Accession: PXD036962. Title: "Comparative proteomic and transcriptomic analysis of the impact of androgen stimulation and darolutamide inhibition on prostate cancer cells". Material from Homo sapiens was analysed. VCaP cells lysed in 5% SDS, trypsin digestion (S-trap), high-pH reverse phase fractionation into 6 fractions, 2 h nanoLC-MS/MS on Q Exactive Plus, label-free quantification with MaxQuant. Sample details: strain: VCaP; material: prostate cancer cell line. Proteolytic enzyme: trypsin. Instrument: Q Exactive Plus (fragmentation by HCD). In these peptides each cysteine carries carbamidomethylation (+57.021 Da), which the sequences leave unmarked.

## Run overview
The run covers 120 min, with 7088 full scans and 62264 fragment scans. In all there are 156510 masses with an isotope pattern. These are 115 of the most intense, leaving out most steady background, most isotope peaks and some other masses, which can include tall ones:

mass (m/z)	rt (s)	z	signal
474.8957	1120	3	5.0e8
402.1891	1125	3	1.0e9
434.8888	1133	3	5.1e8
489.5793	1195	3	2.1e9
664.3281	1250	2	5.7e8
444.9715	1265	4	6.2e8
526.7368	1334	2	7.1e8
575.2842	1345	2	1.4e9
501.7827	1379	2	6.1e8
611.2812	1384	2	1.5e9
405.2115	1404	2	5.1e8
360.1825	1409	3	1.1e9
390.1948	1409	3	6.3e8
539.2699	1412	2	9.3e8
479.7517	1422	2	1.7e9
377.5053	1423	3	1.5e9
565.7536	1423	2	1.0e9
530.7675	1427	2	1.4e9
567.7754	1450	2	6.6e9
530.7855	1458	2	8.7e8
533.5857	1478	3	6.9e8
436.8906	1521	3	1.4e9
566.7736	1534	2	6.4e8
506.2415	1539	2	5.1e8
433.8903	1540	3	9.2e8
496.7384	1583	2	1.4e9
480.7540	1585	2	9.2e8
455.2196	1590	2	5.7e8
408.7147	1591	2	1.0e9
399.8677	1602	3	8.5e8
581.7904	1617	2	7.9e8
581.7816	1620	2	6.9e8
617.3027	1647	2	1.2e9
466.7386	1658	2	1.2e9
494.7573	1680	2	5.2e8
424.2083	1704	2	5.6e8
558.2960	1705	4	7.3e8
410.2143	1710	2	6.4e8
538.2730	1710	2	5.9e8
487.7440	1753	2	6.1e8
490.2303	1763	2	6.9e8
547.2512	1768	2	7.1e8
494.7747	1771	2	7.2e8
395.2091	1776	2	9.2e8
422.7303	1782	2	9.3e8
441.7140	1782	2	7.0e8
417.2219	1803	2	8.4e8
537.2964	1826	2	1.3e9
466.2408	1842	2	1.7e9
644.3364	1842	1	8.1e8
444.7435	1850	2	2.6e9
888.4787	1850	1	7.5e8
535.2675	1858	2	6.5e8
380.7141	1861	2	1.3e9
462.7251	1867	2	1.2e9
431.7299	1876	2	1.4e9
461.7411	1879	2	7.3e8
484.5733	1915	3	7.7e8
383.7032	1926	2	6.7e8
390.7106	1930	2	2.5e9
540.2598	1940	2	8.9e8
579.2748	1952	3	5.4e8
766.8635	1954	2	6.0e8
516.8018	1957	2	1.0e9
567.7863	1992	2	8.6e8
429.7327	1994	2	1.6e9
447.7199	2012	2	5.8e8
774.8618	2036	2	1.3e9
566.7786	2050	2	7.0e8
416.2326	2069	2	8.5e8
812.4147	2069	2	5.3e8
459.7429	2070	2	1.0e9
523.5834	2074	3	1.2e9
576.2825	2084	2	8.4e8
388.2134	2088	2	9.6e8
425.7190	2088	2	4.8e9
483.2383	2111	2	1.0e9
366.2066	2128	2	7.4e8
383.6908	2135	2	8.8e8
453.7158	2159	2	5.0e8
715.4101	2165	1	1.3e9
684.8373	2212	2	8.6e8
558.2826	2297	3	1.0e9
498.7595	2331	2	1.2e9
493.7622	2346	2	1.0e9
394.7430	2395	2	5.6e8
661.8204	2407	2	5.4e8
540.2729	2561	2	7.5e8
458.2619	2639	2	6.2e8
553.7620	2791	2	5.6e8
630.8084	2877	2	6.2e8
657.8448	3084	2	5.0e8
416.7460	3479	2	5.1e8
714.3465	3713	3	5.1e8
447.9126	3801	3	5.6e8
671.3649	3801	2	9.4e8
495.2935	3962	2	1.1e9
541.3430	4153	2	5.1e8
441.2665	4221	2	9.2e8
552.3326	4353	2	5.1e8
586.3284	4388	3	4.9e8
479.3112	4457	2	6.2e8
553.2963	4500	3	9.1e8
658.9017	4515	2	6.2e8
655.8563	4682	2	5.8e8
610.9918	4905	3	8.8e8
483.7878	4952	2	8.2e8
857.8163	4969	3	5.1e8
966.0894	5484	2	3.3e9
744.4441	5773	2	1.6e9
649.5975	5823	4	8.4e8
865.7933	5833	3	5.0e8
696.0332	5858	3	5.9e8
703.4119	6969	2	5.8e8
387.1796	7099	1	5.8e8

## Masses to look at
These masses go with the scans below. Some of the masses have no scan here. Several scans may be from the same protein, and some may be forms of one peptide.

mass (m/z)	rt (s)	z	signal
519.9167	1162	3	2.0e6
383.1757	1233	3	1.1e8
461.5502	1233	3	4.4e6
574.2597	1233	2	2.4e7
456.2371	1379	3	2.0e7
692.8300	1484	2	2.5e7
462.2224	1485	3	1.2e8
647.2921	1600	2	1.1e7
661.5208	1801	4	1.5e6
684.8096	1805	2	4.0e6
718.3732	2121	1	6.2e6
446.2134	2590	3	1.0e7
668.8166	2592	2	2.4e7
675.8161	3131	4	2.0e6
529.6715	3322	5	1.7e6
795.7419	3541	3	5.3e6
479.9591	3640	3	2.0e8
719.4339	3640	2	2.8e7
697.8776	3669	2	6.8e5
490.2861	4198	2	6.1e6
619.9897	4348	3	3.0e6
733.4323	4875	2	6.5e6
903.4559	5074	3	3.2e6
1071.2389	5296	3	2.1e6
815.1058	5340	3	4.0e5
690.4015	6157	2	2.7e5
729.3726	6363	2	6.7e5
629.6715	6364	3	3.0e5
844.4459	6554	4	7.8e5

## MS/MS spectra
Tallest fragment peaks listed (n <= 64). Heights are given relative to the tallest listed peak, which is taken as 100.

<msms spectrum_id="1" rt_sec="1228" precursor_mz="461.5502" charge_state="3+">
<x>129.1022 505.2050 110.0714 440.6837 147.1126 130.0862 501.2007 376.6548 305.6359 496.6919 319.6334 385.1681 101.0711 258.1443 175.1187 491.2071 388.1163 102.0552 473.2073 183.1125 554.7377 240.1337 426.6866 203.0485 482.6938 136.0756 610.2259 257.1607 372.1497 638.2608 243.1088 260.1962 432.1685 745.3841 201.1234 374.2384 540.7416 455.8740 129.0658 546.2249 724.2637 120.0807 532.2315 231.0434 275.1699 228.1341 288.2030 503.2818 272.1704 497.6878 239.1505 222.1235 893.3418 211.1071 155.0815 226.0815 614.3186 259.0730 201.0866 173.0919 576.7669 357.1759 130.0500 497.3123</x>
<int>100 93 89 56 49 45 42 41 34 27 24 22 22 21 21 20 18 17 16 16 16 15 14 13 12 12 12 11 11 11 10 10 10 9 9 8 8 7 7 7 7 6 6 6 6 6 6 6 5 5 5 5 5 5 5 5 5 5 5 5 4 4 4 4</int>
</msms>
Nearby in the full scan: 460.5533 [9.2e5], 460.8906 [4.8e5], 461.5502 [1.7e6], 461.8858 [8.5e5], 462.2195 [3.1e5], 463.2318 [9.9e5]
Candidate sequences:
1. M(ox)E(-h2o)ELHNQEVQK (confidence 0.75)
2. M(ox)EE(-h2o)LHNQEVQK (confidence 0.10)
The peaks do not settle the modification site.
From: Non-POU domain-containing octamer-binding protein (NONO, Q15233)
Annotation, assuming the first: 147.1126 y1+, 275.1699 y2+, 374.2384 y3+, 503.2818 y4+, 745.3841 y6+, 259.0730 b2+, 388.1163 b3+, 501.2007 b4+, 638.2608 b5+, 319.6334 b5++, 376.6548 b6++, 440.6837 b7++, 505.2050 b8++, 554.7377 b9++, 129.1022 y1-H2O+, 130.0862 y1-NH3+, 257.1607 y2-H2O+, 258.1443 y2-NH3+, 614.3186 y5-NH3+, 432.1685 b7-NH3++, 496.6919 b8-NH3++, 546.2249 b9-NH3++, 473.2073 a4+, 455.8740 precursor-NH3+++, 228.1341 internal VQ, 243.1088 internal NQ, 357.1759 internal QEV, 372.1497 internal NQE, 101.0711 immonium Q, 102.0552 immonium E, 110.0714 immonium H

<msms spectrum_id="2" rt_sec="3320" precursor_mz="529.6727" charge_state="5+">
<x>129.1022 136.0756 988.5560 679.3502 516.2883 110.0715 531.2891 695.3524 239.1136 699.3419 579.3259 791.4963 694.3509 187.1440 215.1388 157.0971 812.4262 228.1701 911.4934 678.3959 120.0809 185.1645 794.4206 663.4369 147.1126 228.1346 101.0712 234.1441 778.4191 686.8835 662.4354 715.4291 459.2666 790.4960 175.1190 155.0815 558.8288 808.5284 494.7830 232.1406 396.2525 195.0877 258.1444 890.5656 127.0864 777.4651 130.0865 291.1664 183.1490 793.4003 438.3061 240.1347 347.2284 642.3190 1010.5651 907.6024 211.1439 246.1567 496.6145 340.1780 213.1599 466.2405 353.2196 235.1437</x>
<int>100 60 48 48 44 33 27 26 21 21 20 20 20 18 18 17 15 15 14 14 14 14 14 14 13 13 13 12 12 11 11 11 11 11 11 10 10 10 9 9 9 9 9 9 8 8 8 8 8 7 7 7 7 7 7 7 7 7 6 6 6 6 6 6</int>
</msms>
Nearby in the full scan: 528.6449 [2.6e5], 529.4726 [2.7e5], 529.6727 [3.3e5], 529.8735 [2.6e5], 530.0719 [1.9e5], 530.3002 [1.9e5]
Candidate sequences: not identified

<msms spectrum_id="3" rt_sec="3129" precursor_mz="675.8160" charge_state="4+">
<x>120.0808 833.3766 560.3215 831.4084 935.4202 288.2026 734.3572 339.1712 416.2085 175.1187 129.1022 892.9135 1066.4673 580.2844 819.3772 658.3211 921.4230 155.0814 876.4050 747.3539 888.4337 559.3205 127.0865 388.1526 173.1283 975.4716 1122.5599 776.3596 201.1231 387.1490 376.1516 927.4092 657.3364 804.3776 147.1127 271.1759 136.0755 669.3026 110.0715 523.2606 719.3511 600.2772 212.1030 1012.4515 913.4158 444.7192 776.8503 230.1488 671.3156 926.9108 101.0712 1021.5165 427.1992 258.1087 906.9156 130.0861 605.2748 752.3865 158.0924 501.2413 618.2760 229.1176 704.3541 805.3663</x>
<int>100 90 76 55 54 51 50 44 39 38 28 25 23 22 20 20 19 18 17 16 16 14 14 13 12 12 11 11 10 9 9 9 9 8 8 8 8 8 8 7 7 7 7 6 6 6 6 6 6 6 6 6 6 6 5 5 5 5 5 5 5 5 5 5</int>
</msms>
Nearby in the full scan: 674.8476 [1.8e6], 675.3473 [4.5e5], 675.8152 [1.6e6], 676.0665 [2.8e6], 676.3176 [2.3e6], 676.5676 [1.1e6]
Candidate sequences:
1. SGR(me2)GGNFGFGDSRGGGGNFGPGPGSNFR (confidence 0.30)
2. SGRGGNFGFGDSR(me2)GGGGNFGPGPGSNFR (confidence 0.05)
The peaks do not settle the modification site.
From: Heterogeneous nuclear ribonucleoproteins A2/B1 (HNRNPA2B1, P22626), if the peptide is right
Annotation, assuming the first: 175.1187 y1+, 523.2606 y4+, 580.2844 y5+, 339.1712 y6++, 734.3572 y7+, 831.4084 y8+, 416.2085 y8++, 888.4337 y9+, 444.7192 y9++, 704.3541 b7+, 776.3596 b17++, 833.3766 b18++, 906.9156 b19++, 935.4202 b20++, 1012.4515 b22++, 158.0924 y1-NH3+, 926.9108 b20-NH3++, 671.3156 precursor-H2O++++, 127.0865 internal GP-CO, 155.0814 internal GP, 212.1030 internal GPG, 120.0808 immonium F, 927.4092 b20-NH3++ M+1

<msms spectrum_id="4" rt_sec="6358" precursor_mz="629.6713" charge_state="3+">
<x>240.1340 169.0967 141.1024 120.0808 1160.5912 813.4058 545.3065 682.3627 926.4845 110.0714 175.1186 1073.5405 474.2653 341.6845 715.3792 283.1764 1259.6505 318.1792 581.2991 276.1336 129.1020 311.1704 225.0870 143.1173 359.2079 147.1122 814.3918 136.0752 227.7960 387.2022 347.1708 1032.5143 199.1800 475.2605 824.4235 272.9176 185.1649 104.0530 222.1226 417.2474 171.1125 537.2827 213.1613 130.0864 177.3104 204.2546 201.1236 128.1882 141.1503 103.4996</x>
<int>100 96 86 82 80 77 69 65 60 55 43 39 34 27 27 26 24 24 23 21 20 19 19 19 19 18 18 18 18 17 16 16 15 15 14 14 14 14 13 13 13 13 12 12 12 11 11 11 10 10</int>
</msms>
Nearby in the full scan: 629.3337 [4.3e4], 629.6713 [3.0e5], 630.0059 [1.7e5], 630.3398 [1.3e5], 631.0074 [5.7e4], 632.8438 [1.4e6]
Candidate sequences:
1. APAAFGLVSFLMHAGLER (confidence 0.99)
From: Zinc transporter ZIP9 (SLC39A9, Q9NUM3)
Annotation: 175.1186 y1+, 417.2474 y3+, 474.2653 y4+, 545.3065 y5+, 682.3627 y6+, 341.6845 y6++, 813.4058 y7+, 926.4845 y8+, 1073.5405 y9+, 537.2827 y9++, 1160.5912 y10+, 1259.6505 y11+, 715.3792 y13++, 824.4235 y15++, 169.0967 b2+, 240.1340 b3+, 311.1704 b4+, 222.1226 b3-H2O+, 141.1024 a2+, 283.1764 a4+, 143.1173 internal GL-CO, 171.1125 internal GL, 185.1649 internal LV-CO, 213.1613 internal LV, 276.1336 internal AFG, 318.1792 internal FGL, 347.1708 internal AAFG, 387.2022 internal PAAF, 104.0530 immonium M, 110.0714 immonium H, 120.0808 immonium F

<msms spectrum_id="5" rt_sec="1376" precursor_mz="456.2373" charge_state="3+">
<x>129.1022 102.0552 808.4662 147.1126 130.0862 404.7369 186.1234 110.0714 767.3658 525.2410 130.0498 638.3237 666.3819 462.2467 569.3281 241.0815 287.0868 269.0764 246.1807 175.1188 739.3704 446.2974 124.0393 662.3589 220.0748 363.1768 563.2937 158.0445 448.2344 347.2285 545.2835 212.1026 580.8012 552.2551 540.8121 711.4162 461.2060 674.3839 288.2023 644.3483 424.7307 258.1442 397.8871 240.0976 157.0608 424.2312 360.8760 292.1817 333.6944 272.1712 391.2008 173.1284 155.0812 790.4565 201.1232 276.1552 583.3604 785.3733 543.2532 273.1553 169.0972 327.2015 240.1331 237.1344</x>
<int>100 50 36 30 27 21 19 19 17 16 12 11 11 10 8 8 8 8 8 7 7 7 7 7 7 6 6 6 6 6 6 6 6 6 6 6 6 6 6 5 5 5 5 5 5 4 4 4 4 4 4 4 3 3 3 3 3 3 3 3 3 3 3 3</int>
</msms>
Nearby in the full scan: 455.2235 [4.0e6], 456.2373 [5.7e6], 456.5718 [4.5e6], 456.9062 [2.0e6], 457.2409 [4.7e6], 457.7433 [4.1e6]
Candidate sequences:
1. (fo)-EESGKPGAHVTVK (confidence 0.85)
From: Heterogeneous nuclear ribonucleoproteins A2/B1 (HNRNPA2B1, P22626)
Annotation: 147.1126 y1+, 246.1807 y2+, 347.2285 y3+, 446.2974 y4+, 583.3604 y5+, 292.1817 y5++, 711.4162 y7+, 808.4662 y8+, 404.7369 y8++, 540.8121 y11++, 360.8760 y11+++, 158.0445 b1+, 287.0868 b2+, 461.2060 b9++, 129.1022 y1-H2O+, 130.0862 y1-NH3+, 790.4565 y8-H2O+, 269.0764 b2-H2O+, 552.2551 b11-H2O++, 130.0498 a1+, 273.1553 internal SGK, 363.1768 internal PGAH, 462.2467 internal PGAHV, 563.2937 internal PGAHVT, 102.0552 immonium E, 110.0714 immonium H

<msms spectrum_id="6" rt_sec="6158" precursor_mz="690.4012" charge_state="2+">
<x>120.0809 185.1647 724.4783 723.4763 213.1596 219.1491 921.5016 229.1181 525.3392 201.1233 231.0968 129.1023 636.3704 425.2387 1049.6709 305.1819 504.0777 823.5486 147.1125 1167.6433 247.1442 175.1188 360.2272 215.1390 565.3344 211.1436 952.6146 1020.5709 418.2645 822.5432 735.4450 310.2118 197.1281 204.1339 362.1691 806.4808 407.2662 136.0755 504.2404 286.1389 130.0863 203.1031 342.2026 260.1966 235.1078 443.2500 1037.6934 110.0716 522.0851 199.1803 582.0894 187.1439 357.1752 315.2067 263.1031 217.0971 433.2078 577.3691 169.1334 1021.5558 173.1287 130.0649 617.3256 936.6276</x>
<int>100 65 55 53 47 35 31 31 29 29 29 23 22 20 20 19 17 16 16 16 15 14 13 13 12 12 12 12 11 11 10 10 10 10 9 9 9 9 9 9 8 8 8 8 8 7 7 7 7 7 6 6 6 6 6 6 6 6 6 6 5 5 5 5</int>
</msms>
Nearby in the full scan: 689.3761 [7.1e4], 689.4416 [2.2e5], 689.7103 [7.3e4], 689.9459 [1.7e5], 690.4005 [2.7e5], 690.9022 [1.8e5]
Candidate sequences:
1. LVFVDAVAFLTGK (confidence 0.99)
From: Bifunctional heparan sulfate N-deacetylase/N-sulfotransferase 1 (NDST1, P52848)
Annotation: 147.1125 y1+, 204.1339 y2+, 305.1819 y3+, 418.2645 y4+, 565.3344 y5+, 636.3704 y6+, 735.4450 y7+, 806.4808 y8+, 921.5016 y9+, 1020.5709 y10+, 1167.6433 y11+, 213.1596 b2+, 360.2272 b3+, 129.1023 y1-H2O+, 130.0863 y1-NH3+, 185.1647 a2+, 286.1389 internal VDA, 357.1752 internal DAVA, 362.1691 internal FVD, 433.2078 internal FVDA, 120.0809 immonium F
Further peaks fit a co-eluting peptide: DLLTLVPPLVGLK, 2+, precursor 689.44. Ions: 229.1181 b2+, 260.1966 y2+, 342.2026 b3+, 443.2500 b4+, 723.4763 y7+, 822.5432 y8+

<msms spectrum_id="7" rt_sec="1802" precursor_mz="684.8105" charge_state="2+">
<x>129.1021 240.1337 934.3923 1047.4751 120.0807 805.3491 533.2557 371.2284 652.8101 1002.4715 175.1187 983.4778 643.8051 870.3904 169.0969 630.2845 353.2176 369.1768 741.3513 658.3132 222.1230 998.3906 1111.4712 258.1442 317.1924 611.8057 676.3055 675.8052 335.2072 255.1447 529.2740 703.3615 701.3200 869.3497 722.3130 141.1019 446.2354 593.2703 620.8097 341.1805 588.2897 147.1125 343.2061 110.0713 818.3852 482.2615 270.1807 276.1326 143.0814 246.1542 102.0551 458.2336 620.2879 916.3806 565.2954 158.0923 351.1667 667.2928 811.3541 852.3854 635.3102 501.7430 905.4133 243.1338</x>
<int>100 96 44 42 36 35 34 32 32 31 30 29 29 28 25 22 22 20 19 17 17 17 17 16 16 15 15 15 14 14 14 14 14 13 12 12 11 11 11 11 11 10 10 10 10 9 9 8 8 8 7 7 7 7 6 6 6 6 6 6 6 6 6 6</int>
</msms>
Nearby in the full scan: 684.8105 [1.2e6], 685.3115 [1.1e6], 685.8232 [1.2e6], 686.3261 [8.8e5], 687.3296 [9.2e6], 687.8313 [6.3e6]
Candidate sequences:
1. EKLEM(ox)EM(ox)EAAR (confidence 0.99)
From: Non-POU domain-containing octamer-binding protein (NONO, Q15233)
Annotation: 175.1187 y1+, 246.1542 y2+, 317.1924 y3+, 446.2354 y4+, 593.2703 y5+, 722.3130 y6+, 869.3497 y7+, 998.3906 y8+, 1111.4712 y9+, 620.2879 y10++, 258.1442 b2+, 371.2284 b3+, 158.0923 y1-NH3+, 529.2740 y5-CH4SO+, 658.3132 y6-CH4SO+, 805.3491 y7-CH4SO+, 934.3923 y8-CH4SO+, 1047.4751 y9-CH4SO+, 588.2897 y10-CH4SO++, 240.1337 b2-H2O+, 353.2176 b3-H2O+, 482.2615 b4-H2O+, 630.2845 b5-NH3+, 102.0551 a1+, 652.8101 precursor-CH4SO++, 675.8052 precursor-H2O++, 676.3055 precursor-H2O++ M+1

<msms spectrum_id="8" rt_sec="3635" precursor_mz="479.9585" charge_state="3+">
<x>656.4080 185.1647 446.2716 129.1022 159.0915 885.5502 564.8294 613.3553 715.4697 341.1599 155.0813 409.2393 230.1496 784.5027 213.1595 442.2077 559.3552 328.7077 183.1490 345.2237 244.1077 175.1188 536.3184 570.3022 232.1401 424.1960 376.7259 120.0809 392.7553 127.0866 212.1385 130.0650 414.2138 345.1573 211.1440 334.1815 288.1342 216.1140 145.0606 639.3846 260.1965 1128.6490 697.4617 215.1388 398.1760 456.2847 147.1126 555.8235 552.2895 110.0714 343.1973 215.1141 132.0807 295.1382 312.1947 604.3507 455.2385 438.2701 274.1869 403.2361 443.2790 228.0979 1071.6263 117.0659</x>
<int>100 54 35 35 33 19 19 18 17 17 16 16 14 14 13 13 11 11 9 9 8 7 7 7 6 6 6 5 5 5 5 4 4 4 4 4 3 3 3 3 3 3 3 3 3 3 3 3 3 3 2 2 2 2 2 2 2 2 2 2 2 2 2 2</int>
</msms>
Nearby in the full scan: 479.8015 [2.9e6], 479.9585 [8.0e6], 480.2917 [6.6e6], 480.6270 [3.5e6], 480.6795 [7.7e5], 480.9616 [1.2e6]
Candidate sequences:
1. LVPGWTKPITIGR (confidence 0.99)
From: Isocitrate dehydrogenase [NADP], mitochondrial (IDH2, P48735)
Annotation: 175.1188 y1+, 232.1401 y2+, 345.2237 y3+, 446.2716 y4+, 559.3552 y5+, 656.4080 y6+, 328.7077 y6++, 784.5027 y7+, 392.7553 y7++, 885.5502 y8+, 443.2790 y8++, 1071.6263 y9+, 536.3184 y9++, 1128.6490 y10+, 564.8294 y10++, 613.3553 y11++, 409.2393 y11+++, 213.1595 b2+, 215.1141 y2-NH3+, 639.3846 y6-NH3+, 555.8235 y10-H2O++, 604.3507 y11-H2O++, 185.1647 a2+, 127.0866 internal PG-CO, 155.0813 internal PG, 183.1490 internal PI-CO, 211.1440 internal PI, 212.1385 internal TK-H2O, 215.1388 internal IT, 216.1140 internal GW-CO, 230.1496 internal TK, 244.1077 internal GW, 288.1342 internal WT, 341.1599 internal PGW, 345.1573 internal GWT, 442.2077 internal PGWT, 570.3022 internal PGWTK, 159.0915 immonium W

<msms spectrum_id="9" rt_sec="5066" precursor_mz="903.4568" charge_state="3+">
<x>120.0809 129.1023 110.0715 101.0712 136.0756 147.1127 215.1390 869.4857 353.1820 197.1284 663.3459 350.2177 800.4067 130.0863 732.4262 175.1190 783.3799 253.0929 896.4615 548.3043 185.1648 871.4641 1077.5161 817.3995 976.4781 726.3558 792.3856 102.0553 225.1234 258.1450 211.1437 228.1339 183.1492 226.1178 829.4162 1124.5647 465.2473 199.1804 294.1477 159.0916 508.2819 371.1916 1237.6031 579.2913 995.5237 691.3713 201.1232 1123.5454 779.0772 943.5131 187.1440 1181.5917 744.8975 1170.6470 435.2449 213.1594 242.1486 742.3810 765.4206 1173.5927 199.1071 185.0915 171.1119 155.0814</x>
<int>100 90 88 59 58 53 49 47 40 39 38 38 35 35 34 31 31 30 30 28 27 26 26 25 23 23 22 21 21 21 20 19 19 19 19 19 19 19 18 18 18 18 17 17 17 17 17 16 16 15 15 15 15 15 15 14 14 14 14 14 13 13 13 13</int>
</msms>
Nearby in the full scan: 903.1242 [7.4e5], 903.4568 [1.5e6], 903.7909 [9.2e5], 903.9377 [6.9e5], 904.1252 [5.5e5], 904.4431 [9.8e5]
Candidate sequences: none found

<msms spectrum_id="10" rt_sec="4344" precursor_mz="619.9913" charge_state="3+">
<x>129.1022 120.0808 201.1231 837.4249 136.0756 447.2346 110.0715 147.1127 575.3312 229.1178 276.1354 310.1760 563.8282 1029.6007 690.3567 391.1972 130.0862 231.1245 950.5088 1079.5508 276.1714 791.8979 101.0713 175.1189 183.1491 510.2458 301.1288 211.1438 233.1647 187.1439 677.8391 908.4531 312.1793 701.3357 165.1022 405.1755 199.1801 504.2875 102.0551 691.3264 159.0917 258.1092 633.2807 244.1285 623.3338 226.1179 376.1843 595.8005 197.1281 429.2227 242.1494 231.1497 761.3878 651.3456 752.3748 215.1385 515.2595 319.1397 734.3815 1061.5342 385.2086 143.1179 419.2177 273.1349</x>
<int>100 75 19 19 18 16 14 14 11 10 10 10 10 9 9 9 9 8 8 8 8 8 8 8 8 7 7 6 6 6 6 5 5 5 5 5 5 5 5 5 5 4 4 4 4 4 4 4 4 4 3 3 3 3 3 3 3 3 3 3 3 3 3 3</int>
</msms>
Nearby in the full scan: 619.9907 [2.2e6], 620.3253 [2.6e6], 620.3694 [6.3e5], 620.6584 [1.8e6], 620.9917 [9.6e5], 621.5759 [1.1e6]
Candidate sequences:
1. FKDIFQEIFDKHYK (confidence 0.99)
From: Isocitrate dehydrogenase [NADP], mitochondrial (IDH2, P48735)
Annotation: 147.1127 y1+, 310.1760 y2+, 447.2346 y3+, 575.3312 y4+, 690.3567 y5+, 837.4249 y6+, 419.2177 y6++, 950.5088 y7+, 1079.5508 y8+, 677.8391 y10++, 734.3815 y11++, 791.8979 y12++, 276.1714 b2+, 391.1972 b3+, 651.3456 b5+, 908.4531 b7+, 129.1022 y1-H2O+, 130.0862 y1-NH3+, 429.2227 y3-H2O+, 1061.5342 y8-H2O+, 595.8005 y9-NH3++, 244.1285 b4-NH3++, 201.1231 internal DI-CO, 229.1178 internal DI, 258.1092 internal QE, 273.1349 internal HY-CO, 276.1354 internal FQ, 301.1288 internal HY, 376.1843 internal DIF, 405.1755 internal FQE, 101.0713 immonium Q, 102.0551 immonium E, 110.0715 immonium H, 120.0808 immonium F, 136.0756 immonium Y

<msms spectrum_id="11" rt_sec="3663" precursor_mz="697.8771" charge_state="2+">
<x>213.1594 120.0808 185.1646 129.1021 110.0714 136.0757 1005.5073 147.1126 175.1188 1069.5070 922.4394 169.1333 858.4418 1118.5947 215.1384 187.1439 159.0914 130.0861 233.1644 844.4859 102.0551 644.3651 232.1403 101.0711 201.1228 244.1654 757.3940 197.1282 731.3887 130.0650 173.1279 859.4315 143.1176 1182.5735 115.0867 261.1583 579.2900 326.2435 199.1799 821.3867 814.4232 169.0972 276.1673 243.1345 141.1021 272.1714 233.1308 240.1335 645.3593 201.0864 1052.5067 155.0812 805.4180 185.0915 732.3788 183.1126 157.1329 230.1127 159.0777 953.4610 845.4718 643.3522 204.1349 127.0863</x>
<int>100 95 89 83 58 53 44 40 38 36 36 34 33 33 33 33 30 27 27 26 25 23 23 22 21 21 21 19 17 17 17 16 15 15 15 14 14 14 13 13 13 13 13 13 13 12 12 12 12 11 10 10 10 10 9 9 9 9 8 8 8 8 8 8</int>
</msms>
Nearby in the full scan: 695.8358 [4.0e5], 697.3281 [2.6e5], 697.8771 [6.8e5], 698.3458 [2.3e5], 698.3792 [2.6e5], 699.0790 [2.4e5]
Candidate sequences:
1. LVIFTNQM(ox)SIGR (confidence 0.99)
From: Bifunctional polynucleotide phosphatase/kinase (PNKP, Q96T60)
Annotation: 175.1188 y1+, 232.1403 y2+, 579.2900 y5+, 821.3867 y7+, 922.4394 y8+, 1069.5070 y9+, 213.1594 b2+, 326.2435 b3+, 643.3522 y6-CH4SO+, 757.3940 y7-CH4SO+, 858.4418 y8-CH4SO+, 1005.5073 y9-CH4SO+, 1118.5947 y10-CH4SO+, 185.1646 a2+, 101.0711 immonium Q, 120.0808 immonium F

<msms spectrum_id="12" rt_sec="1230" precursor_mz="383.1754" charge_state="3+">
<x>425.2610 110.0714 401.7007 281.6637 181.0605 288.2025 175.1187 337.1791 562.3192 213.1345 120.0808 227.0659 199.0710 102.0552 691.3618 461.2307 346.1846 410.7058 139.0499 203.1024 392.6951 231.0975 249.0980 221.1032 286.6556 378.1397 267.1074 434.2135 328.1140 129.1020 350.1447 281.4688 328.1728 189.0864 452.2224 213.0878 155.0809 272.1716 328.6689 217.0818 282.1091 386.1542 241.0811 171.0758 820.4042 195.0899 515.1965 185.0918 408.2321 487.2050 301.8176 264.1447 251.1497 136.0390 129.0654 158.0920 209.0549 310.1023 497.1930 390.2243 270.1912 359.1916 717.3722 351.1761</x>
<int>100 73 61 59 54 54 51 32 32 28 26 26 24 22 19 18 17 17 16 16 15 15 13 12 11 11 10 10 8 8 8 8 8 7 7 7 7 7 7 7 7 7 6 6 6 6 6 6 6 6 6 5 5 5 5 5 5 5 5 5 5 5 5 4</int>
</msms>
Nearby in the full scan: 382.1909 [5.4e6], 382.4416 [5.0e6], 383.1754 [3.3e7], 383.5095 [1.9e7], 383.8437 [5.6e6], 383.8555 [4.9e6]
Candidate sequences:
1. ED(-h2o)TEEHHLR (confidence 0.70)
2. E(-h2o)DTEEHHLR (confidence 0.15)
The peaks do not settle the modification site.
From: Heterogeneous nuclear ribonucleoproteins A2/B1 (HNRNPA2B1, P22626) (or a close relative)
Annotation, assuming the first: 175.1187 y1+, 288.2025 y2+, 425.2610 y3+, 213.1345 y3++, 562.3192 y4+, 281.6637 y4++, 691.3618 y5+, 346.1846 y5++, 820.4042 y6+, 410.7058 y6++, 461.2307 y7++, 227.0659 b2+, 328.1140 b3+, 487.2050 b8++, 158.0920 y1-NH3+, 270.1912 y2-H2O+, 408.2321 y3-NH3+, 337.1791 y5-H2O++, 401.7007 y6-H2O++, 452.2224 y7-H2O++, 209.0549 b2-H2O+, 310.1023 b3-H2O+, 102.0552 a1+, 199.0710 a2+, 203.1024 internal TE-CO, 213.0878 internal TE-H2O, 231.0975 internal TE, 249.0980 internal EH-H2O, 251.1497 internal HL, 267.1074 internal EH, 110.0714 immonium H

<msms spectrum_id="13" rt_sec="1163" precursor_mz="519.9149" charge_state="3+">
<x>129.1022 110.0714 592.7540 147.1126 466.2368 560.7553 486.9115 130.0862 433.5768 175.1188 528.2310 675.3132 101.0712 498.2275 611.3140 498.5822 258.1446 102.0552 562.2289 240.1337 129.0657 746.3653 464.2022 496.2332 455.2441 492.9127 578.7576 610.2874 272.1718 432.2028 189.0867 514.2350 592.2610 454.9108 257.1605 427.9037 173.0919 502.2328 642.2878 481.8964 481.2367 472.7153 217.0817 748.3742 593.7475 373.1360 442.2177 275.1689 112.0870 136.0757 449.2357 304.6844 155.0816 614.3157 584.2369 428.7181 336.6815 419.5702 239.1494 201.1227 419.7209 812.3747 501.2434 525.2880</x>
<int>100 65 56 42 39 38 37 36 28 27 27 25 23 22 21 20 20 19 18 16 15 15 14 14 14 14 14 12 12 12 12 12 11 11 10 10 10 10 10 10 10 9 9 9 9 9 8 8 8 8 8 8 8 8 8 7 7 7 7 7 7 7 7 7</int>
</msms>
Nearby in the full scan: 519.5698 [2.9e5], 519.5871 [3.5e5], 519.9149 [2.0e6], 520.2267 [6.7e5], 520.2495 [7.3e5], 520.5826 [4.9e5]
Candidate sequences:
1. RM(ox)EELHN(deam)QEVQK (confidence 0.98)
From: Non-POU domain-containing octamer-binding protein (NONO, Q15233)
Annotation: 147.1126 y1+, 275.1689 y2+, 746.3653 y6+, 442.2177 y7++, 562.2289 b4+, 675.3132 b5+, 812.3747 b6+, 464.2022 b7++, 528.2310 b8++, 592.7540 b9++, 642.2878 b10++, 129.1022 y1-H2O+, 130.0862 y1-NH3+, 257.1605 y2-H2O+, 258.1446 y2-NH3+, 614.3157 y5-NH3+, 498.2275 b4-CH4SO+, 611.3140 b5-CH4SO+, 748.3742 b6-CH4SO+, 584.2369 b9-NH3++, 498.5822 precursor-CH4SO+++, 514.2350 precursor-NH3+++, 373.1360 internal N(deam)QE, 101.0712 immonium Q, 102.0552 immonium E, 110.0714 immonium H, 112.0870 immonium R-NH3

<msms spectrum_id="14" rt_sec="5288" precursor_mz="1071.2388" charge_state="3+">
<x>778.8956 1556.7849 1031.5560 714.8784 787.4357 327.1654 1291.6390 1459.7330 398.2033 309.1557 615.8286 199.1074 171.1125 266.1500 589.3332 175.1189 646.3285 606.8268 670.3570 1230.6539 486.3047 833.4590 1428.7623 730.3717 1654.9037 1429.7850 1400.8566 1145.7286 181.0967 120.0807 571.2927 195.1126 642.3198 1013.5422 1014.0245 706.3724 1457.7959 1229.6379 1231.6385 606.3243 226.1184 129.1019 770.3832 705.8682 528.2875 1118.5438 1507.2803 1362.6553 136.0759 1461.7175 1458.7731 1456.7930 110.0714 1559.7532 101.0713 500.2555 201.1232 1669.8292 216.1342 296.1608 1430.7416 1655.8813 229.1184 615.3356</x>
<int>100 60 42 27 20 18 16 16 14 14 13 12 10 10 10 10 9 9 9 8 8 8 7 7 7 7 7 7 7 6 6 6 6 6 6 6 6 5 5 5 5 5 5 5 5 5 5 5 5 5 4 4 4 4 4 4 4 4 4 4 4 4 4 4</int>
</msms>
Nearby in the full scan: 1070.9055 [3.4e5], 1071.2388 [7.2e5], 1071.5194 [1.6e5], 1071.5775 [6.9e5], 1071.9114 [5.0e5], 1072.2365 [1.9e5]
Candidate sequences:
1. TPPPPSPLPFPTQAILPPAPSSYFSHPTIR selected as M+1 (confidence 0.90)
From: Nuclear factor 1 B-type (NFIB, O00712)
Annotation: 175.1189 y1+, 486.3047 y4+, 1291.6390 y11+, 646.3285 y11++, 1459.7330 y13+, 730.3717 y13++, 1556.7849 y14+, 778.8956 y14++, 199.1074 b2+, 296.1608 b3+, 787.4357 b8+, 1031.5560 b10+, 1428.7623 b14+, 1654.9037 b16+, 770.3832 y14-NH3++, 181.0967 b2-H2O+, 1013.5422 b10-H2O+, 171.1125 a2+, 195.1126 internal PP, 266.1500 internal PPA, 309.1557 internal PTQ-H2O, 327.1654 internal PTQ, 398.2033 internal PTQA, 589.3332 internal PPPSPL, 642.3198 internal PFPTQA, 101.0713 immonium Q, 110.0714 immonium H, 120.0807 immonium F, 136.0759 immonium Y

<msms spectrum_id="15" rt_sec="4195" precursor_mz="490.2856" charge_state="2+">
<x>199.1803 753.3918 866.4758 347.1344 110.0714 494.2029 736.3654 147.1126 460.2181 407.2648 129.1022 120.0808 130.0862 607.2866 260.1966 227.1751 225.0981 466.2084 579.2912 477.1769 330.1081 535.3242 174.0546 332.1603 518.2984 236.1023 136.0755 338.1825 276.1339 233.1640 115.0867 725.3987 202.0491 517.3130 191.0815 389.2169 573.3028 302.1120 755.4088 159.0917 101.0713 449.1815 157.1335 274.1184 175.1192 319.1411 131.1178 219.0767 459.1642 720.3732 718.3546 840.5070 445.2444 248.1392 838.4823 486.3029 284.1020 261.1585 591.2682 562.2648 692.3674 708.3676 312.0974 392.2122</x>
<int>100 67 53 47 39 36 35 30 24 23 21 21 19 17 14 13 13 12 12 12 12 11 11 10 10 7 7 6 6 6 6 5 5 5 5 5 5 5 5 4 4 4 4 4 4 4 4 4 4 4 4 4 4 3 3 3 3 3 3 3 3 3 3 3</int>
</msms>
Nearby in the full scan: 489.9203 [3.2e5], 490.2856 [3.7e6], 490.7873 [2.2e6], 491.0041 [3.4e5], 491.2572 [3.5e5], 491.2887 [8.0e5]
Candidate sequences:
1. IIW(diox)QFIK (confidence 0.90)
From: Isocitrate dehydrogenase [NADP], mitochondrial (IDH2, P48735)
Annotation: 147.1126 y1+, 260.1966 y2+, 407.2648 y3+, 535.3242 y4+, 753.3918 y5+, 866.4758 y6+, 227.1751 b2+, 445.2444 b3+, 573.3028 b4+, 720.3732 b5+, 129.1022 y1-H2O+, 130.0862 y1-NH3+, 517.3130 y4-H2O+, 518.2984 y4-NH3+, 736.3654 y5-NH3+, 199.1803 a2+, 233.1640 internal FI-CO, 248.1392 internal QF-CO, 261.1585 internal FI, 276.1339 internal QF, 319.1411 internal W(diox)Q-CO, 332.1603 internal IW(diox), 347.1344 internal W(diox)Q, 389.2169 internal QFI, 460.2181 internal IW(diox)Q, 494.2029 internal W(diox)QF, 607.2866 internal IW(diox)QF, 101.0713 immonium Q, 120.0808 immonium F, 159.0917 immonium W

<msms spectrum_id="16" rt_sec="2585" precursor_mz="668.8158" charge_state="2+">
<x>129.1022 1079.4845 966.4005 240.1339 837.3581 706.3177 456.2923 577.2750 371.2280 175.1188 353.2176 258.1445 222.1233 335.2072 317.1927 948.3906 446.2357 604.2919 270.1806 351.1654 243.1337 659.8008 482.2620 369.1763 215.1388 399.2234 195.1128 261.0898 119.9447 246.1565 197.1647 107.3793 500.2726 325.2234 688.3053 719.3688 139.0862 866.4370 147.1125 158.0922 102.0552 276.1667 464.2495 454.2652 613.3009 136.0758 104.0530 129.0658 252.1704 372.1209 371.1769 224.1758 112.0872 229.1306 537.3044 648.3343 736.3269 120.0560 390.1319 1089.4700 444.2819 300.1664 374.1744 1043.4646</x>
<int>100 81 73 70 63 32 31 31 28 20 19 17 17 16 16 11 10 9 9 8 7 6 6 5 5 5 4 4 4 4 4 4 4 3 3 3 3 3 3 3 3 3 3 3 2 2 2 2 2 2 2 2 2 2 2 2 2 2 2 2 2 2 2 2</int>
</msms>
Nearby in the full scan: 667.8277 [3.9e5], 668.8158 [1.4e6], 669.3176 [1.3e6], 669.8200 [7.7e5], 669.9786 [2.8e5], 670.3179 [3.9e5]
Against scan 7, this peptide measures about 31.99 Da lighter. The peaks in common include scan 7's b2+, b3+, y1+, y2+, y3+ and y4+. Shifted by that mass, divided by the ion's charge: scan 7's y7+ to 837.3581, y8+ to 966.4005, y9+ to 1079.4845, y10++ to 604.2919.
Candidate sequences:
1. EKLEMEMEAAR (confidence 0.99)
From: Non-POU domain-containing octamer-binding protein (NONO, Q15233)
Annotation: 175.1188 y1+, 246.1565 y2+, 317.1927 y3+, 446.2357 y4+, 577.2750 y5+, 706.3177 y6+, 837.3581 y7+, 966.4005 y8+, 1079.4845 y9+, 604.2919 y10++, 258.1445 b2+, 371.2280 b3+, 500.2726 b4+, 158.0922 y1-NH3+, 229.1306 y2-NH3+, 300.1664 y3-NH3+, 688.3053 y6-H2O+, 948.3906 y8-H2O+, 240.1339 b2-H2O+, 353.2176 b3-H2O+, 482.2620 b4-H2O+, 613.3009 b5-H2O+, 102.0552 a1+, 215.1388 internal LE-CO, 243.1337 internal LE, 261.0898 internal EM, 372.1209 internal EME-H2O, 374.1744 internal LEM, 390.1319 internal EME, 104.0530 immonium M, 112.0872 immonium R-NH3

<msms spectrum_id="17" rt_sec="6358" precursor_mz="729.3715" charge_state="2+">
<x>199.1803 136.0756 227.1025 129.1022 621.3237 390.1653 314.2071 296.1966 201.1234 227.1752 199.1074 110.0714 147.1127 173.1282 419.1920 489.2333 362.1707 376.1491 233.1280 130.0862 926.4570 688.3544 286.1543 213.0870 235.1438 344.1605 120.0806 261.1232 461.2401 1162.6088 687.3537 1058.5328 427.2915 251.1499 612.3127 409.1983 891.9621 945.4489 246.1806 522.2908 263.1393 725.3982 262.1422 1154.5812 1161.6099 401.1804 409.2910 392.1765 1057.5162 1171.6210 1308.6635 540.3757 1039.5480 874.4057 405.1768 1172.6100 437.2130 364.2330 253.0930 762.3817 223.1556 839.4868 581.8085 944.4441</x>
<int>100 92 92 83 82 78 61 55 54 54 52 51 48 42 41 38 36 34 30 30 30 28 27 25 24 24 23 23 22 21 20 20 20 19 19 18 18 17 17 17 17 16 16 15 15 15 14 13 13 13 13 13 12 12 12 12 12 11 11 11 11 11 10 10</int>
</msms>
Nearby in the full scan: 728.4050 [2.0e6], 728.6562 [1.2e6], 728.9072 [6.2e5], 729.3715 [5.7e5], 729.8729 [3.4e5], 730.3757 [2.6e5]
Candidate sequences:
1. (fo)-FKDIFQEIFDK (confidence 0.80)
From: Isocitrate dehydrogenase [NADP], mitochondrial (IDH2, P48735), if the peptide is right
Annotation: 147.1127 y1+, 262.1422 y2+, 522.2908 y4+, 926.4570 y7+, 1039.5480 y8+, 1154.5812 y9+, 419.1920 b3+, 129.1022 y1-H2O+, 130.0862 y1-NH3+, 392.1765 y3-NH3+, 286.1543 b2-H2O+, 401.1804 b3-H2O+, 120.0806 immonium F

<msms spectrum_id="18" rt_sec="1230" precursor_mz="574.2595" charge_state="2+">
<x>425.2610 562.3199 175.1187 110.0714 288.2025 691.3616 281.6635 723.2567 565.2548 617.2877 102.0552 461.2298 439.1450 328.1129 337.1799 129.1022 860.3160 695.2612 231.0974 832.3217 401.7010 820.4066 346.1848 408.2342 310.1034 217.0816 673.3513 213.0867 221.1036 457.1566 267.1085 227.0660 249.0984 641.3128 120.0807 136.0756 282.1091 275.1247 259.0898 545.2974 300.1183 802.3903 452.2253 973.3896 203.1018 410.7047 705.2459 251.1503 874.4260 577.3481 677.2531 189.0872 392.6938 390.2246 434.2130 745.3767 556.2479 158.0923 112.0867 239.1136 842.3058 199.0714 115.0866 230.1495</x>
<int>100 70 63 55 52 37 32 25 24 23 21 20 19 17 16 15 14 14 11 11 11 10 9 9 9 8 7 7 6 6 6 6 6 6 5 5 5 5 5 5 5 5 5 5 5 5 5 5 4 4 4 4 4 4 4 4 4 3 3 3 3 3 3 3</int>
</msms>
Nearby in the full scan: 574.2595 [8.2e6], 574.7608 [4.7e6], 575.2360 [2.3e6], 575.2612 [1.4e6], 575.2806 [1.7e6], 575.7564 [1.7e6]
Candidate sequences:
1. ED(-h2o)TEEHHLR (confidence 0.70)
2. E(-h2o)DTEEHHLR (confidence 0.15)
3. EDT(-h2o)EEHHLR (confidence 0.05)
The peaks do not settle the modification site.
From: Heterogeneous nuclear ribonucleoproteins A2/B1 (HNRNPA2B1, P22626) (or a close relative)
Annotation, assuming the first: 175.1187 y1+, 288.2025 y2+, 425.2610 y3+, 562.3199 y4+, 281.6635 y4++, 691.3616 y5+, 346.1848 y5++, 820.4066 y6+, 410.7047 y6++, 461.2298 y7++, 227.0660 b2+, 328.1129 b3+, 457.1566 b4+, 723.2567 b6+, 860.3160 b7+, 158.0923 y1-NH3+, 408.2342 y3-NH3+, 545.2974 y4-NH3+, 673.3513 y5-H2O+, 337.1799 y5-H2O++, 802.3903 y6-H2O+, 401.7010 y6-H2O++, 452.2253 y7-H2O++, 310.1034 b3-H2O+, 439.1450 b4-H2O+, 705.2459 b6-H2O+, 842.3058 b7-H2O+, 102.0552 a1+, 199.0714 a2+, 300.1183 a3+, 695.2612 a6+, 832.3217 a7+, 565.2548 precursor-H2O++, 203.1018 internal TE-CO, 213.0867 internal TE-H2O, 231.0974 internal TE, 239.1136 internal EH-CO, 249.0984 internal EH-H2O, 251.1503 internal HL, 259.0898 internal EE, 267.1085 internal EH, 275.1247 internal HH, 110.0714 immonium H, 112.0867 immonium R-NH3

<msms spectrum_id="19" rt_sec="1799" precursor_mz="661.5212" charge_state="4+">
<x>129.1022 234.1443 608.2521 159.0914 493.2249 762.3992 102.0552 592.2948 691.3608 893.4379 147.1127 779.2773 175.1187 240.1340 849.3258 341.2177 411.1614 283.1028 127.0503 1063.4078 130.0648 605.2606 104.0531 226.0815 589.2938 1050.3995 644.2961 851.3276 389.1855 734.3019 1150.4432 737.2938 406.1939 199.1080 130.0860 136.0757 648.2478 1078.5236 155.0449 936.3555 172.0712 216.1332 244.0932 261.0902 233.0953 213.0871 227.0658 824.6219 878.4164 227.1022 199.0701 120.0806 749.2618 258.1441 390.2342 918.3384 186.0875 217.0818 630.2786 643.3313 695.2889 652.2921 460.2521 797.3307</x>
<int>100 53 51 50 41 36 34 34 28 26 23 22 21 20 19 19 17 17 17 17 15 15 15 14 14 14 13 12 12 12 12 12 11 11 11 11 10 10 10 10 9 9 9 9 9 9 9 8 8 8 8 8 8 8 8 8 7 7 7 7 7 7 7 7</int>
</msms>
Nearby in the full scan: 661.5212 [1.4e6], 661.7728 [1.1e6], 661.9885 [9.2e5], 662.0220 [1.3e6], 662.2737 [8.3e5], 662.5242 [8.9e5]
Candidate sequences:
1. KMESEEDSNWEKSPDNEDSGDSK (confidence 0.98)
From: Golgi phosphoprotein 3-like (GOLPH3L, Q9H4A5)
Annotation: 147.1127 y1+, 234.1443 y2+, 406.1939 y4+, 493.2249 y5+, 608.2521 y6+, 737.2938 y7+, 851.3276 y8+, 1063.4078 y10+, 1150.4432 y11+, 797.3307 y14++, 389.1855 b3+, 605.2606 b5+, 734.3019 b6+, 849.3258 b7+, 936.3555 b8+, 1050.3995 b9+, 129.1022 y1-H2O+, 130.0860 y1-NH3+, 216.1332 y2-H2O+, 695.2889 y13-H2O++, 186.0875 b3-H2O++, 918.3384 b8-H2O+, 102.0552 immonium E, 104.0531 immonium M, 159.0914 immonium W

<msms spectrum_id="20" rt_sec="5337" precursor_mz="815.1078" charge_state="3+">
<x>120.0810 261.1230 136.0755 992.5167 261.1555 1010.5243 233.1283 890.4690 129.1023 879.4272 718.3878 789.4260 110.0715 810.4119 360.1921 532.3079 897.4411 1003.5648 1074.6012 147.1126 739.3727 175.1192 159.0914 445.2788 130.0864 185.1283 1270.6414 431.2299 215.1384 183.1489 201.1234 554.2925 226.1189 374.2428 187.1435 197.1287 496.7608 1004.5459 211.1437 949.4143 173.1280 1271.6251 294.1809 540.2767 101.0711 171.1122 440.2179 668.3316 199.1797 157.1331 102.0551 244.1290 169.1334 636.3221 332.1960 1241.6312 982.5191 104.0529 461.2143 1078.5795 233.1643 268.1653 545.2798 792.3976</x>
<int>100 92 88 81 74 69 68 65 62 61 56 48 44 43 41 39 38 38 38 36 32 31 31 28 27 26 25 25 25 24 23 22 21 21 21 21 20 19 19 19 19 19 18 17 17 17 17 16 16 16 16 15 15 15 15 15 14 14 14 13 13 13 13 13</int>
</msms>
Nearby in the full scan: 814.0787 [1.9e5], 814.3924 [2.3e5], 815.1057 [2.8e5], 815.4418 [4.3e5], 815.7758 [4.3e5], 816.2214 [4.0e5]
Candidate sequences:
1. SLTHTQAASLPYVALTAWSAINK (confidence 0.99)
From: NAD(P)H oxidoreductase RTN4IP1, mitochondrial (RTN4IP1, Q8WWV3)
Annotation: 147.1126 y1+, 261.1555 y2+, 374.2428 y3+, 445.2788 y4+, 532.3079 y5+, 718.3878 y6+, 789.4260 y7+, 890.4690 y8+, 1003.5648 y9+, 1074.6012 y10+, 201.1234 b2+, 540.2767 b5+, 668.3316 b6+, 739.3727 b7+, 810.4119 b8+, 897.4411 b9+, 1010.5243 b10+, 554.2925 b11++, 1270.6414 b12+, 129.1023 y1-H2O+, 130.0864 y1-NH3+, 244.1290 y2-NH3+, 792.3976 b8-H2O+, 879.4272 b9-H2O+, 440.2179 b9-H2O++, 992.5167 b10-H2O+, 496.7608 b10-H2O++, 173.1280 a2+, 157.1331 internal AL-CO, 171.1122 internal VA, 183.1489 internal LP-CO, 185.1283 internal AL, 187.1435 internal LT-CO, 197.1287 internal LT-H2O, 211.1437 internal LP, 215.1384 internal LT, 233.1283 internal PY-CO, 261.1230 internal PY, 360.1921 internal PYV, 431.2299 internal PYVA, 101.0711 immonium Q, 110.0715 immonium H, 136.0755 immonium Y, 159.0914 immonium W

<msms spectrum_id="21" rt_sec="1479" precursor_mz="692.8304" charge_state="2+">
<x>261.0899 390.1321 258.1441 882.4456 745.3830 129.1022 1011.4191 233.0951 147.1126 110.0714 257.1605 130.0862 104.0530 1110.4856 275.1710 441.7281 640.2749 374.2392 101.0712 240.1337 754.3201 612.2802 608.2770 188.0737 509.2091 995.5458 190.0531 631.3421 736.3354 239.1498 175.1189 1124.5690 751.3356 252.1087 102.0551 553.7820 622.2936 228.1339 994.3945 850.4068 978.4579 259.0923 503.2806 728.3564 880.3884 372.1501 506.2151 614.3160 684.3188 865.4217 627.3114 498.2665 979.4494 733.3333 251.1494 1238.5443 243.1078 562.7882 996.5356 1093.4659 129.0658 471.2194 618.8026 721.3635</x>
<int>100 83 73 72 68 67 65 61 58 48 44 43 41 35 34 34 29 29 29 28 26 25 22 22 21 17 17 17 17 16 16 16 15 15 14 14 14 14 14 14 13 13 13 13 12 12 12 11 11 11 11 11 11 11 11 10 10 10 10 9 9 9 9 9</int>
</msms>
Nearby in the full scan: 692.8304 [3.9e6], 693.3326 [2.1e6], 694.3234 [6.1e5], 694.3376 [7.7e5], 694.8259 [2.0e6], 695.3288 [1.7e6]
Relative to scan 13, the neutral mass is about 173.08 Da lighter. The peaks in common include that scan's y1+ and y2+. Shifted by that mass, divided by the ion's charge: that scan's b9++ to 506.2151 (b8++ here).
Candidate sequences:
1. MEELHNQEVQK (confidence 0.99)
From: Non-POU domain-containing octamer-binding protein (NONO, Q15233)
Annotation: 147.1126 y1+, 275.1710 y2+, 374.2392 y3+, 503.2806 y4+, 631.3421 y5+, 745.3830 y6+, 882.4456 y7+, 441.7281 y7++, 498.2665 y8++, 1124.5690 y9+, 562.7882 y9++, 627.3114 y10++, 261.0899 b2+, 390.1321 b3+, 640.2749 b5+, 754.3201 b6+, 1011.4191 b8+, 506.2151 b8++, 1110.4856 b9+, 1238.5443 b10+, 129.1022 y1-H2O+, 130.0862 y1-NH3+, 257.1605 y2-H2O+, 258.1441 y2-NH3+, 614.3160 y5-NH3+, 728.3564 y6-NH3+, 865.4217 y7-NH3+, 553.7820 y9-H2O++, 994.3945 b8-NH3+, 1093.4659 b9-NH3+, 233.0951 a2+, 612.2802 a5+, 684.3188 precursor-NH3++, 228.1339 internal VQ, 243.1078 internal NQ, 251.1494 internal LH, 252.1087 internal HN, 259.0923 internal EE, 372.1501 internal NQE, 471.2194 internal NQEV, 509.2091 internal HNQE, 101.0712 immonium Q, 102.0551 immonium E, 104.0530 immonium M, 110.0714 immonium H

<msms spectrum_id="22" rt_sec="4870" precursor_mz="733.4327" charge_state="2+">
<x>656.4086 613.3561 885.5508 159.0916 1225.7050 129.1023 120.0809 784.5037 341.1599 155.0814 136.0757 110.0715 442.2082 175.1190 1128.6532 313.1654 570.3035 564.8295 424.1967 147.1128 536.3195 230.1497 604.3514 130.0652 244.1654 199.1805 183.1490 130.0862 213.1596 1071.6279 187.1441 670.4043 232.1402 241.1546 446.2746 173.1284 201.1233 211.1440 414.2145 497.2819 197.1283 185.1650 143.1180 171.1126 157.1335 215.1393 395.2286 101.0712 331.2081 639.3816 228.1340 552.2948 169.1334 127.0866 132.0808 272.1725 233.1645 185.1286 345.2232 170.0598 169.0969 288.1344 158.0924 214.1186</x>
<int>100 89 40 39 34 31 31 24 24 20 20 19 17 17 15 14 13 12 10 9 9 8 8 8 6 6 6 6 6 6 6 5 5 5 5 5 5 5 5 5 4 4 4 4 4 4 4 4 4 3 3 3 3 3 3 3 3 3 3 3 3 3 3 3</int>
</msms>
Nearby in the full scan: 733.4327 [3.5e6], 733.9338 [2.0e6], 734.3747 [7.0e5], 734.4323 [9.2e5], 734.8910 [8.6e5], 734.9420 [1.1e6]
Compared with scan 8, the neutral mass is about 28.00 Da heavier. The peaks in common include scan 8's y6+, y7+, y8+, y9+, y9++, y10+, y10++ and y11++. Shifted by that mass: scan 8's b2+ to 241.1546.
Candidate sequences:
1. (fo)-LVPGWTKPITIGR (confidence 0.85)
From: Isocitrate dehydrogenase [NADP], mitochondrial (IDH2, P48735)
Annotation: 175.1190 y1+, 232.1402 y2+, 345.2232 y3+, 446.2746 y4+, 656.4086 y6+, 784.5037 y7+, 885.5508 y8+, 1071.6279 y9+, 536.3195 y9++, 1128.6532 y10+, 564.8295 y10++, 1225.7050 y11+, 613.3561 y11++, 241.1546 b2+, 395.2286 b4+, 158.0924 y1-NH3+, 639.3816 y6-NH3+, 604.3514 y11-H2O++, 213.1596 a2+, 127.0866 internal PG-CO, 143.1180 internal IG-CO, 155.0814 internal PG, 169.1334 internal VP-CO, 171.1126 internal IG, 183.1490 internal PI-CO, 187.1441 internal IT-CO, 197.1283 internal VP, 211.1440 internal PI, 215.1393 internal IT, 230.1497 internal TK, 288.1344 internal WT, 341.1599 internal PGW, 442.2082 internal PGWT, 570.3035 internal PGWTK, 159.0916 immonium W

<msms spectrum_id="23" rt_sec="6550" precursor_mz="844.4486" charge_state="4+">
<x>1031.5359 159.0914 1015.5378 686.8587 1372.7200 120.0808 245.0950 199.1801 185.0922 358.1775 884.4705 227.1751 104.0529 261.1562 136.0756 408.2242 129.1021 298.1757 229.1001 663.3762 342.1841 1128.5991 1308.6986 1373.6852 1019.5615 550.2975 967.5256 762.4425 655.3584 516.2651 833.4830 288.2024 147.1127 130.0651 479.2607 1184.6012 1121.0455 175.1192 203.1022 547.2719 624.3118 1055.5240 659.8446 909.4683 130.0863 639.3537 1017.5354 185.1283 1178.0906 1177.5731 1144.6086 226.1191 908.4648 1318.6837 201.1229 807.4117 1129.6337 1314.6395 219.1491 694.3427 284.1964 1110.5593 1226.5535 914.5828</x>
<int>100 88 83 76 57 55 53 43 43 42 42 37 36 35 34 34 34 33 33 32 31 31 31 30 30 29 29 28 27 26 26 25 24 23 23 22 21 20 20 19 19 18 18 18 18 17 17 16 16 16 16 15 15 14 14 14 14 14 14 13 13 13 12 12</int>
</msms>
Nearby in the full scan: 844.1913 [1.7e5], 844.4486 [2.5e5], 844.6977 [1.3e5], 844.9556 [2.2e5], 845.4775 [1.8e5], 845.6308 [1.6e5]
Candidate sequences:
1. AKDLVELDPEVEGTKPSATEMIWAVLAAFNK selected as M+2 (confidence 0.90)
From: Golgi phosphoprotein 3-like (GOLPH3L, Q9H4A5)
Annotation: 147.1127 y1+, 261.1562 y2+, 408.2242 y3+, 479.2607 y4+, 550.2975 y5+, 663.3762 y6+, 762.4425 y7+, 833.4830 y8+, 1019.5615 y9+, 884.4705 b8+, 1110.5593 b10+, 1055.5240 b20++, 1121.0455 b21++, 1177.5731 b22++, 129.1021 y1-H2O+, 130.0863 y1-NH3+, 547.2719 b10-NH3++, 284.1964 internal AVL, 104.0529 immonium M, 120.0808 immonium F, 159.0914 immonium W

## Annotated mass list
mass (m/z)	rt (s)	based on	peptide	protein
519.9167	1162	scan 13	RM(ox)EELHN(deam)QEVQK	NONO
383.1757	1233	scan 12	ED(-h2o)TEEHHLR (site uncertain)	HNRNPA2B1 (or a close relative)
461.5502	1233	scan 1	M(ox)E(-h2o)ELHNQEVQK (site uncertain)	NONO
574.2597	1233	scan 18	ED(-h2o)TEEHHLR (site uncertain)	HNRNPA2B1 (or a close relative)
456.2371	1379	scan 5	(fo)-EESGKPGAHVTVK	HNRNPA2B1
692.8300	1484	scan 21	MEELHNQEVQK	NONO
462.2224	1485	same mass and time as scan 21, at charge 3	MEELHNQEVQK	NONO
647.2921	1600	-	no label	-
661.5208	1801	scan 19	KMESEEDSNWEKSPDNEDSGDSK	GOLPH3L
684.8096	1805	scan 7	EKLEM(ox)EM(ox)EAAR	NONO
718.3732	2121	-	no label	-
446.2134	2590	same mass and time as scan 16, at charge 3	EKLEMEMEAAR	NONO
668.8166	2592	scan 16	EKLEMEMEAAR	NONO
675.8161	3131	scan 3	SGR(me2)GGNFGFGDSRGGGGNFGPGPGSNFR (only a guess)	HNRNPA2B1, if the peptide is right
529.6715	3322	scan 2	no label	-
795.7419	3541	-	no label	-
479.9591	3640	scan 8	LVPGWTKPITIGR	IDH2
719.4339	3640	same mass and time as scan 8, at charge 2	LVPGWTKPITIGR	IDH2
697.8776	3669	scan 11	LVIFTNQM(ox)SIGR	PNKP
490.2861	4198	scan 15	IIW(diox)QFIK	IDH2
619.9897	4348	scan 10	FKDIFQEIFDKHYK	IDH2
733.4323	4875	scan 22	(fo)-LVPGWTKPITIGR	IDH2
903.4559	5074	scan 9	no label	-
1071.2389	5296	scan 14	TPPPPSPLPFPTQAILPPAPSSYFSHPTIR selected as M+1	NFIB
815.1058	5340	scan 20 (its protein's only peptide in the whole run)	SLTHTQAASLPYVALTAWSAINK	RTN4IP1 (rests on one peptide)
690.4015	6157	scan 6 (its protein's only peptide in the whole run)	LVFVDAVAFLTGK	NDST1 (rests on one peptide)
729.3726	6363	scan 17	(fo)-FKDIFQEIFDK (uncertain)	IDH2, if the peptide is right
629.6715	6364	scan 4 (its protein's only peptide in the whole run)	APAAFGLVSFLMHAGLER	SLC39A9 (rests on one peptide)
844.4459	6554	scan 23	AKDLVELDPEVEGTKPSATEMIWAVLAAFNK selected as M+2	GOLPH3L

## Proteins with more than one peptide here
- Scans 1, 7, 13, 16 and 21: 3 peptides of Non-POU domain-containing octamer-binding protein (NONO, Q15233). These scans cover residues 294-304 and 325-336 of its 471 residues.
- Scans 5, 12 and 18: 2 peptides of Heterogeneous nuclear ribonucleoproteins A2/B1 (HNRNPA2B1, P22626). These scans cover residues 100-112 and 121-129 of its 353 residues. 1 of the peptides could also come from a close relative. Scan 3 may belong here too.
- Scans 8, 10, 15 and 22: 3 peptides of Isocitrate dehydrogenase [NADP], mitochondrial (IDH2, P48735). These scans cover residues 61-67, 160-172 and 262-275 of its 452 residues. Scan 17 may belong here too.
- Scans 19 and 23: 2 peptides of Golgi phosphoprotein 3-like (GOLPH3L, Q9H4A5). These scans cover residues 20-42 and 254-284 of its 285 residues.